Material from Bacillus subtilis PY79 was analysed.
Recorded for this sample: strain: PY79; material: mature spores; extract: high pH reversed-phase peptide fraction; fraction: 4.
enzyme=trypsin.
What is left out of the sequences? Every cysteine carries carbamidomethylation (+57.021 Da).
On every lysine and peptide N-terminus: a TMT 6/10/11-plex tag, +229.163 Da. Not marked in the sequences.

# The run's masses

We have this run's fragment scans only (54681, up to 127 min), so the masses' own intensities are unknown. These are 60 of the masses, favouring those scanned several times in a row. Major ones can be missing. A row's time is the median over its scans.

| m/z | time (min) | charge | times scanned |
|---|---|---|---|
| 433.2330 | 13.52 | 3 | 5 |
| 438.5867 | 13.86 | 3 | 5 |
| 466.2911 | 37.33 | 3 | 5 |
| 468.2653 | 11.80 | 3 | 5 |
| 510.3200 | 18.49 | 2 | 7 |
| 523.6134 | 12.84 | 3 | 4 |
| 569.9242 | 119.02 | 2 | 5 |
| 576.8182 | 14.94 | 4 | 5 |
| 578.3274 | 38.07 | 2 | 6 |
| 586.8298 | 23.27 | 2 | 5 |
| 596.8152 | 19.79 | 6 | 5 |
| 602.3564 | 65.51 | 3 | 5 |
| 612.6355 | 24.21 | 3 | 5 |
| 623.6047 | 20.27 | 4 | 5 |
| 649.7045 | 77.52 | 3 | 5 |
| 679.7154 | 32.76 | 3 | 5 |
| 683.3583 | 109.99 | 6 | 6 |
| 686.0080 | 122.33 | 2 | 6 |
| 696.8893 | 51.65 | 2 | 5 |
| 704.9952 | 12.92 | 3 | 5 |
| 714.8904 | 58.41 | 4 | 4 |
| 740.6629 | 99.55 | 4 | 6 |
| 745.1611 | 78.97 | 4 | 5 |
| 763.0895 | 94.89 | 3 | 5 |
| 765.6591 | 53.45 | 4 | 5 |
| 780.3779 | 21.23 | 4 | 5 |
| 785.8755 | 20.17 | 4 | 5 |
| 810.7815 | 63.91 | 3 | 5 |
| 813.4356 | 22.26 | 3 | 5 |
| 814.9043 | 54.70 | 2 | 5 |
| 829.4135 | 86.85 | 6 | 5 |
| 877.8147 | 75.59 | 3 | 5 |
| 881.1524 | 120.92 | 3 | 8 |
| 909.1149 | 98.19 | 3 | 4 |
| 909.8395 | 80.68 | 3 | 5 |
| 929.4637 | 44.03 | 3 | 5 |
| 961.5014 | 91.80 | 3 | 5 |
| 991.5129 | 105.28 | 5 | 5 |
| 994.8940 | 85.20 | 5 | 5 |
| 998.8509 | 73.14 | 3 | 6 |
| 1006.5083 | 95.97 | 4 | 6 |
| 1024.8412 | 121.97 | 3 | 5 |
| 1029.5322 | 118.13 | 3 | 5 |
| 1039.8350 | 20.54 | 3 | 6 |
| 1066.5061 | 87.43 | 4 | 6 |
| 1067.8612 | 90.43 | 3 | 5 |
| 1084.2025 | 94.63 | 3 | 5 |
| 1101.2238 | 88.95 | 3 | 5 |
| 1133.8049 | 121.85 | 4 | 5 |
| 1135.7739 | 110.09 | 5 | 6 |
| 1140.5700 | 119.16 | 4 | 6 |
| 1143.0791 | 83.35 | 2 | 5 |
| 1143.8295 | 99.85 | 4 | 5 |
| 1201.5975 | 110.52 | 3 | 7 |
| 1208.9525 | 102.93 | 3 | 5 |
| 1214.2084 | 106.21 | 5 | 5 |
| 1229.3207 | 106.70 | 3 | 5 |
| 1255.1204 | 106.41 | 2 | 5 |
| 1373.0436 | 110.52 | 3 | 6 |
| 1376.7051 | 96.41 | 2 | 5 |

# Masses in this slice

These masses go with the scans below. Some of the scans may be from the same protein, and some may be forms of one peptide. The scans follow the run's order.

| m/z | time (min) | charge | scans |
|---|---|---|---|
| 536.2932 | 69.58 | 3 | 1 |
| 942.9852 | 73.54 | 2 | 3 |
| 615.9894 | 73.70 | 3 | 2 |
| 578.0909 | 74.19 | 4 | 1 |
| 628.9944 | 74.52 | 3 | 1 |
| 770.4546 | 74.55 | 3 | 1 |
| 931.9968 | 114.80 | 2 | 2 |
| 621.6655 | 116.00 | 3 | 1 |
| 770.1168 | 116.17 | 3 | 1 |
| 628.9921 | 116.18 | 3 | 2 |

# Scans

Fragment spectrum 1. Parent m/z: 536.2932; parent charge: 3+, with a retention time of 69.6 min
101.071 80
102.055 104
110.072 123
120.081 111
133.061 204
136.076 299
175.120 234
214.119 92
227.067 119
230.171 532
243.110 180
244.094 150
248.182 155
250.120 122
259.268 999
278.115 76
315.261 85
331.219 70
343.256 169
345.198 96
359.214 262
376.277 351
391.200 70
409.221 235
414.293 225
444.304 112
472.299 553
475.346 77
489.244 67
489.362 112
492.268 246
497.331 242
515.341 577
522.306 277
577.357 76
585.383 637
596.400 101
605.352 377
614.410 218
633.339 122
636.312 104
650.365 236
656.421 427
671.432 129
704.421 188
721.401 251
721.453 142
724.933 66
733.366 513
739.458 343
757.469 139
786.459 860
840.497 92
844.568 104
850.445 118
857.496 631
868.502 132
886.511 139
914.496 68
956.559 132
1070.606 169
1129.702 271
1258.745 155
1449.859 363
Possible peptides:
  IATVGDAVNYIQN - 99%
Fragment annotation: Imm-Q (101.071) | y1 (133.061) | Imm-Y (136.076) | intact tag (230.171) | y2-H2O (243.110) | y2-NH3 (244.094) | a1 (315.261) | b1 (343.256) | int NYI (391.200) | b2 (414.293) | b3-H2O (497.331) | b3 (515.341) | b4-H2O (596.400) | b4 (614.410) | b5 (671.432) | b6 (786.459) | b7 (857.496) | b8 (956.559) | b9 (1070.606)

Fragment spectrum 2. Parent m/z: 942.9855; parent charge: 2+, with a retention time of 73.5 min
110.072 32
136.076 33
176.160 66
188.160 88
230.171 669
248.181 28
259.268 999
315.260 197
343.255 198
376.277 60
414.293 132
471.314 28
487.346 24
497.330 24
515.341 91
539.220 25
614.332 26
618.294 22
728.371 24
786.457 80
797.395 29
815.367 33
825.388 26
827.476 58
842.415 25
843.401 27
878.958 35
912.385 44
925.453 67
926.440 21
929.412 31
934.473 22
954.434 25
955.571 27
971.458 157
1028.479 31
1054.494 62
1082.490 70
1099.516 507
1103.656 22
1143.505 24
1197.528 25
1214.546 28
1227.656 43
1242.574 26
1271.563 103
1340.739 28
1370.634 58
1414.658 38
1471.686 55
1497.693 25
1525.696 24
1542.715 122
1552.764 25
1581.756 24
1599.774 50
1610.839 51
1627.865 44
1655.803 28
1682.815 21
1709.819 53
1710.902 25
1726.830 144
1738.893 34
Possible peptides: unknown

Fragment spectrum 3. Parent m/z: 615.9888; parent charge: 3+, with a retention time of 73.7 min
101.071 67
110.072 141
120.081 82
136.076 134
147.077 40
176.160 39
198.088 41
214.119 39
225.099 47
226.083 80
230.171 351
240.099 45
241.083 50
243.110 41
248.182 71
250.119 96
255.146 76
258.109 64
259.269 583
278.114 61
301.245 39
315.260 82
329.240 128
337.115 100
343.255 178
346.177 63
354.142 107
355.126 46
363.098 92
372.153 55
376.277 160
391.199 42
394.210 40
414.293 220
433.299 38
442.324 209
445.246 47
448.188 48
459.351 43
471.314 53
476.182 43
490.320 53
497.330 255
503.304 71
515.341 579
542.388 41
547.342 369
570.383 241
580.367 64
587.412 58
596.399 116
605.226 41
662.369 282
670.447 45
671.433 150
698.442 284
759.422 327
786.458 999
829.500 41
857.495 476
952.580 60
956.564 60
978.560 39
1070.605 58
Compared with scan 1, this peptide measures about 239.09 Da heavier. The peaks in common include scan 1's b1, b2, b3, b5, b6, b7, b8 and b9. Shifted by that mass: scan 1's y1 to 372.153 (y3 here).
Possible peptides:
  IATVGDAVNYIQNQ[Ammonia-loss]Q - 60%
  IATVGDAVNYIQNQQ[Ammonia-loss] - 15%
Too few site-determining ions to place the modification firmly.
Fragment annotation (best match): Imm-Q (101.071) | Imm-Y (136.076) | y1 (147.077) | int NQ[Ammonia-loss]-CO (198.088) | int VN (214.119) | int NQ[Ammonia-loss] (226.083) | intact tag (230.171) | y2-H2O (240.099) | y2-NH3 (241.083) | int QN (243.110) | int NY-CO (250.119) | y2 (258.109) | int NY (278.114) | a1 (315.260) | b1 (343.255) | y3-H2O (354.142) | y3-NH3 (355.126) | y3 (372.153) | int NYI (391.199) | b2 (414.293) | b3-H2O (497.330) | b3 (515.341) | b4-H2O (596.399) | b5 (671.433) | b6 (786.458) | a7 (829.500) | b7 (857.495) | b8 (956.564) | b9 (1070.605)

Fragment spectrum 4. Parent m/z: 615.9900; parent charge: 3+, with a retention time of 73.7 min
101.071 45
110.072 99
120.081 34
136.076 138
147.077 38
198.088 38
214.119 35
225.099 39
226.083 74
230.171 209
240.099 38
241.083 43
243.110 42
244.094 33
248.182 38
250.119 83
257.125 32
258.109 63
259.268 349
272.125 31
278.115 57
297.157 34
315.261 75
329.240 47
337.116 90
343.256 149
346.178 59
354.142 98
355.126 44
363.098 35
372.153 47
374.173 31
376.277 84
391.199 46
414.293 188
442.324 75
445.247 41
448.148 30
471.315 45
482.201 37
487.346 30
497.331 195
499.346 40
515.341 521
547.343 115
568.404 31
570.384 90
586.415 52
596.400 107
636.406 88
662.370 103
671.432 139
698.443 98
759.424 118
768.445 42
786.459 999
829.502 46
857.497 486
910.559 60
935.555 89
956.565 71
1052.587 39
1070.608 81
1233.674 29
Against scan 1, this peptide measures about 239.09 Da heavier. The peaks in common include that scan's b1, b2, b3, b5, b6, b7, b8 and b9. Moved by the same mass: scan 1's y1 to 372.153 (y3 here).
Possible peptides:
  IATVGDAVNYIQNQ[Ammonia-loss]Q - 60%
  IATVGDAVNYIQNQQ[Ammonia-loss] - 10%
  IATVGDAVNYIQN[Ammonia-loss]QQ - 5%
Too few site-determining ions to place the modification firmly.
Fragment annotation (best match): Imm-Q (101.071) | Imm-Y (136.076) | y1 (147.077) | int NQ[Ammonia-loss]-CO (198.088) | int VN (214.119) | int NQ[Ammonia-loss] (226.083) | intact tag (230.171) | y2-H2O (240.099) | y2-NH3 (241.083) | int QN (243.110) | int GDA (244.094) | int NY-CO (250.119) | y2 (258.109) | int VGD (272.125) | int NY (278.115) | a1 (315.261) | b1 (343.256) | y3-H2O (354.142) | y3-NH3 (355.126) | y3 (372.153) | int NYI (391.199) | b2 (414.293) | y4-H2O (482.201) | a3 (487.346) | b3-H2O (497.331) | b3 (515.341) | b4-H2O (596.400) | b5 (671.432) | b6-H2O (768.445) | b6 (786.459) | a7 (829.502) | b7 (857.497) | b8 (956.565) | b9 (1070.608) | b10 (1233.674)

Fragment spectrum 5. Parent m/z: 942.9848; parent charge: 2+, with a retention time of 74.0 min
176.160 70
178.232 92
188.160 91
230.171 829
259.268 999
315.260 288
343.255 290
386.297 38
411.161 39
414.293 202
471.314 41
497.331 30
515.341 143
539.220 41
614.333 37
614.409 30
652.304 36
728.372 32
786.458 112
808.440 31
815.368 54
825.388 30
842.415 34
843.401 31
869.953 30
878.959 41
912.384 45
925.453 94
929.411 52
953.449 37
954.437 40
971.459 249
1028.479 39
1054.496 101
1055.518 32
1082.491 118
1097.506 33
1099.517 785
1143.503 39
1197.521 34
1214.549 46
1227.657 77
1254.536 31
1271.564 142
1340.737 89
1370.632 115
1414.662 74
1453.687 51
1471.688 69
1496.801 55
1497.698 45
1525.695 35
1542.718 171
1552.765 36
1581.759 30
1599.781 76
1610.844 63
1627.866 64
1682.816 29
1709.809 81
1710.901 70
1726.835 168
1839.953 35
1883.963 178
Possible peptides: unidentified

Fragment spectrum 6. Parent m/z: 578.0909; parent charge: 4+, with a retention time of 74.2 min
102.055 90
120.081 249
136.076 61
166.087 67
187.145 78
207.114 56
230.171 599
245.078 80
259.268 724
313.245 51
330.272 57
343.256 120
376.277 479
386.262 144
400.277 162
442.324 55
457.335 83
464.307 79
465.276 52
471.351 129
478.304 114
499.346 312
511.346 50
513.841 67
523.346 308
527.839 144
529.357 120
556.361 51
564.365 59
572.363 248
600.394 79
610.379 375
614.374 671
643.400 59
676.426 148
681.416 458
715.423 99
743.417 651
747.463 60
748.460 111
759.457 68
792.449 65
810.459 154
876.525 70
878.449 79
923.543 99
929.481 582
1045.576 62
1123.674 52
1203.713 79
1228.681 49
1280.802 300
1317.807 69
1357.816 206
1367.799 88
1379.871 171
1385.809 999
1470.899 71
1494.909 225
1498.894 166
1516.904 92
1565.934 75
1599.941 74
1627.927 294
Possible peptides:
  LGVDEADVKLEASFK with an M+1 precursor - 99%
Fragment annotation: Imm-E (102.055) | Imm-F (120.081) | intact tag (230.171) | int DE (245.078) | b1 (343.256) | y1 (376.277) | b2 (400.277) | int VK (457.335) | a3 (471.351) | b3 (499.346) | y2 (523.346) | int DVK (572.363) | int KLE (600.394) | y3 (610.379) | b4 (614.374) | int ADVK (643.400) | y4 (681.416) | a5 (715.423) | b5 (743.417) | y5-H2O (792.449) | y5 (810.459) | y6 (923.543) | b7 (929.481) | y7 (1280.802) | a9 (1357.816) | b9-H2O (1367.799) | y8 (1379.871) | b9 (1385.809) | a10 (1470.899) | y9 (1494.909) | b10 (1498.894) | y10 (1565.934) | a11 (1599.941) | b11 (1627.927)

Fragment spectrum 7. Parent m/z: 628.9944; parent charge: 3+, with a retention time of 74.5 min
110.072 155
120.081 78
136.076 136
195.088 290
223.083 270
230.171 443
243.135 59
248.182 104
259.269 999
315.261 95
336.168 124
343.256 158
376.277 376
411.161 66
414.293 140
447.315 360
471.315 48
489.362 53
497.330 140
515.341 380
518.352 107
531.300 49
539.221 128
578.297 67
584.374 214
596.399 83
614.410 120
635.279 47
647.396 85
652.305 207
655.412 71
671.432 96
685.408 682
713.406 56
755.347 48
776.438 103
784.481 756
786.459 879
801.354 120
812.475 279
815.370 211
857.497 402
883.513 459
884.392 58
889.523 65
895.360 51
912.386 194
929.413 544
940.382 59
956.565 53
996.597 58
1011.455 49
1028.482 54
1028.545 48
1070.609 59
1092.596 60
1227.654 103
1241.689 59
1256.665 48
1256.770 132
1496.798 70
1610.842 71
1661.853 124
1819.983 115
Possible peptides: not identified

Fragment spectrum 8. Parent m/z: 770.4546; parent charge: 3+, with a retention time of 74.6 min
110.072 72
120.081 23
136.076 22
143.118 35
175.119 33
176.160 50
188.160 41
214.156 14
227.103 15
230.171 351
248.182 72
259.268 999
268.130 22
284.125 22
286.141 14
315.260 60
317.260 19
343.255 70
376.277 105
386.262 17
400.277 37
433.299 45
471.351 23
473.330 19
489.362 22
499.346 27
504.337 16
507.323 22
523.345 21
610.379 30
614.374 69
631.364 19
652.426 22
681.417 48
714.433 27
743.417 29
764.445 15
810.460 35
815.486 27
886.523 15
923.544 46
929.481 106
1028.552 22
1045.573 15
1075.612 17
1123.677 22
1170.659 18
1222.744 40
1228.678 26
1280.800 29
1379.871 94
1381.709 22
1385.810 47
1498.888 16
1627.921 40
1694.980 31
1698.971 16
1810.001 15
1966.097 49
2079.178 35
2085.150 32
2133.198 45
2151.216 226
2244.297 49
Possible peptides:
  LGVDEADVKLEASFK with an M+1 precursor - 99%
Fragment annotation: Imm-F (120.081) | intact tag (230.171) | int ADV (286.141) | a1 (315.260) | b1 (343.255) | y1 (376.277) | b2 (400.277) | a3 (471.351) | b3 (499.346) | y2 (523.345) | y3 (610.379) | b4 (614.374) | y4 (681.417) | b5 (743.417) | precursor-NH3+++ (764.445) | y5 (810.460) | y6 (923.544) | b7 (929.481) | b8 (1028.552) | y7 (1280.800) | y8 (1379.871) | b9 (1385.810) | b10 (1498.888) | y11 (1694.980) | b12 (1698.971) | y12 (1810.001) | y14 (1966.097)

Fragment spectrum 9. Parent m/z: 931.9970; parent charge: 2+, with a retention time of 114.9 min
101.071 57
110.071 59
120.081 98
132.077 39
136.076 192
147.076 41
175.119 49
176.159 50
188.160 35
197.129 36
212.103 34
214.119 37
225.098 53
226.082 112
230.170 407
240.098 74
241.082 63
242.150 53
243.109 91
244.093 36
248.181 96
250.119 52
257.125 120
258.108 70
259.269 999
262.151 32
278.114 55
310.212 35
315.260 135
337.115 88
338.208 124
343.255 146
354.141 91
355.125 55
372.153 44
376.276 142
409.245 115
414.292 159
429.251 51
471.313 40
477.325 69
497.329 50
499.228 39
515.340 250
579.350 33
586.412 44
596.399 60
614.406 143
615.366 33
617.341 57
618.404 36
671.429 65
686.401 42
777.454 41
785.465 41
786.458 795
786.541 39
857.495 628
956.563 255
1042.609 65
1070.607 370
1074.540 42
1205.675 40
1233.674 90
Compared with scan 1, the neutral mass is about 256.12 Da heavier. Recurring here: that scan's b2, b3, b4, b5, b6, b7, b8 and b9.
Possible peptides:
  IATVGDAVNYIQNQQ - 99%
Fragment annotation: Imm-Q (101.071) | Imm-Y (136.076) | y1 (147.076) | int VN (214.119) | intact tag (230.170) | int IQ (242.150) | int QN (243.109) | int GDA (244.093) | int NY-CO (250.119) | y2-H2O (257.125) | y2-NH3 (258.108) | int NY (278.114) | a1 (315.260) | b1 (343.255) | y3-NH3 (372.153) | b2 (414.292) | b3-H2O (497.329) | y4-H2O (499.228) | b3 (515.340) | a4 (586.412) | b4-H2O (596.399) | b4 (614.406) | b5 (671.429) | b6 (786.458) | b7 (857.495) | b8 (956.563) | a9 (1042.609) | b9 (1070.607) | a10 (1205.675) | b10 (1233.674)

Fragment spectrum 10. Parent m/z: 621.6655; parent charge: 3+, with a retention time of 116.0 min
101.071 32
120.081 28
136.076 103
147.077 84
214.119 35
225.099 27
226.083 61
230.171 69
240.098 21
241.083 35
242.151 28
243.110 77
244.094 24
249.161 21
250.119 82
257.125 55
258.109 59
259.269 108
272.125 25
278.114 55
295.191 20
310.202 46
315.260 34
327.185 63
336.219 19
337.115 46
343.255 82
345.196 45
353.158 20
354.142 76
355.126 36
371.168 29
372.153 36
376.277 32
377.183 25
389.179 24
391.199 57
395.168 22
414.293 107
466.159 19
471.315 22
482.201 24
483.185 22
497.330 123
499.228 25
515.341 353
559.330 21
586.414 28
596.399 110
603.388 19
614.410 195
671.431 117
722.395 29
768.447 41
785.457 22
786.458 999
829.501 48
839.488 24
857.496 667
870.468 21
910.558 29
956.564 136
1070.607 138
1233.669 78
The same neutral mass as scan 9, in a different charge state. Recurring here: that scan's b4, b5, b6, b7, b8, b9, b10 and y1.
Possible peptides:
  IATVGDAVNYIQNQQ - 99%
Fragment annotation: Imm-Q (101.071) | Imm-Y (136.076) | y1 (147.077) | int VN (214.119) | intact tag (230.171) | int IQ (242.151) | int QN (243.110) | int GDA (244.094) | int NY-CO (250.119) | y2-H2O (257.125) | y2-NH3 (258.109) | int VGD (272.125) | int NY (278.114) | a1 (315.260) | b1 (343.255) | y3-H2O (371.168) | y3-NH3 (372.153) | int VNY (377.183) | y3 (389.179) | int NYI (391.199) | b2 (414.293) | b3-H2O (497.330) | y4-H2O (499.228) | b3 (515.341) | a4 (586.414) | b4-H2O (596.399) | b4 (614.410) | b5 (671.431) | b6-H2O (768.447) | b6 (786.458) | a7 (829.501) | b7-H2O (839.488) | b7 (857.496) | b8 (956.564) | b9 (1070.607) | b10 (1233.669)

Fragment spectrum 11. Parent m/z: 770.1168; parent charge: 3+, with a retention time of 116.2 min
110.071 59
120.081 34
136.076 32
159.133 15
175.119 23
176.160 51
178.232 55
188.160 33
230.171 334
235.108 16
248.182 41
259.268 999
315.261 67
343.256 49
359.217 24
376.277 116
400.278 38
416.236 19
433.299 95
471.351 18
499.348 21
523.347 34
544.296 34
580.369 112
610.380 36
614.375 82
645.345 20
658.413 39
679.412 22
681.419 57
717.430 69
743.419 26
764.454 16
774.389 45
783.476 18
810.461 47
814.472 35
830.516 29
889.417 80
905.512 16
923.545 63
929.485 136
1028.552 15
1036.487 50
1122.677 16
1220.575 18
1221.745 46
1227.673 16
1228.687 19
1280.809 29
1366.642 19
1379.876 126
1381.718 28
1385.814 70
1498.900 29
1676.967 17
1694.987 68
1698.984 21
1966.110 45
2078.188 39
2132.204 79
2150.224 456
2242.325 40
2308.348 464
Possible peptides:
  LGVDEADVKLEASFK - 99%
Fragment annotation: Imm-F (120.081) | intact tag (230.171) | a1 (315.261) | b1 (343.256) | y1 (376.277) | b2 (400.278) | a3 (471.351) | b3 (499.348) | y2 (523.347) | y3 (610.380) | b4 (614.375) | y4 (681.419) | b5 (743.419) | precursor-NH3+++ (764.454) | y10++ (783.476) | y5 (810.461) | b11++ (814.472) | y12++ (905.512) | y6 (923.545) | b7 (929.485) | b8 (1028.552) | y7 (1280.809) | y8 (1379.876) | b9 (1385.814) | b10 (1498.900) | y11-H2O (1676.967) | y11 (1694.987) | b12 (1698.984) | y14 (1966.110) | precursor (2308.348)

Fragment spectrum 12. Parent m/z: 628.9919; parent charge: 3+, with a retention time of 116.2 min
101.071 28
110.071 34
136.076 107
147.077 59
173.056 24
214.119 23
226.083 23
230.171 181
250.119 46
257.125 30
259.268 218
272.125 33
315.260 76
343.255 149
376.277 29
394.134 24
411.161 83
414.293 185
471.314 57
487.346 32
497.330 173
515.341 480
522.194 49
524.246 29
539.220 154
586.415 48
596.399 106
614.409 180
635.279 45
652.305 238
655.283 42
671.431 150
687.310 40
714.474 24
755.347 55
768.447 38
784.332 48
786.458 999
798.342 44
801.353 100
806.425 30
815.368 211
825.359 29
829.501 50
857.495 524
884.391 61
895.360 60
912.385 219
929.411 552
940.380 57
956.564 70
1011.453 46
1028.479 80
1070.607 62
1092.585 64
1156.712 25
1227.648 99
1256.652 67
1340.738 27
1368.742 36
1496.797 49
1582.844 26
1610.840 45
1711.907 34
Possible peptides: no peptide assigned

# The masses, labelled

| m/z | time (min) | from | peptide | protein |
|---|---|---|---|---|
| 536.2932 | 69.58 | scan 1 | IATVGDAVNYIQN | acpA |
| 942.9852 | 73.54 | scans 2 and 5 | unknown | - |
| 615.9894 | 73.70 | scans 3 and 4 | IATVGDAVNYIQNQ[Ammonia-loss]Q (uncertain) | acpA, if the peptide is right |
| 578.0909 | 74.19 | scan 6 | LGVDEADVKLEASFK with an M+1 precursor | acpA |
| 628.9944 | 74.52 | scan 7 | unknown | - |
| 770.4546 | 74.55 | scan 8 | LGVDEADVKLEASFK with an M+1 precursor | acpA |
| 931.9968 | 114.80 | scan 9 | IATVGDAVNYIQNQQ | acpA |
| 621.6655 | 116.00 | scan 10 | IATVGDAVNYIQNQQ | acpA |
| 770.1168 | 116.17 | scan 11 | LGVDEADVKLEASFK | acpA |
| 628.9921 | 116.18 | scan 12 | unknown | - |

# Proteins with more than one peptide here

- Scans 1, 6, 8, 9, 10 and 11: 3 peptides of Acyl carrier protein (acpA, P80643). These scans cover residues 16-30 and 63-77 of its 77 residues. Scans 3 and 4 may belong here too.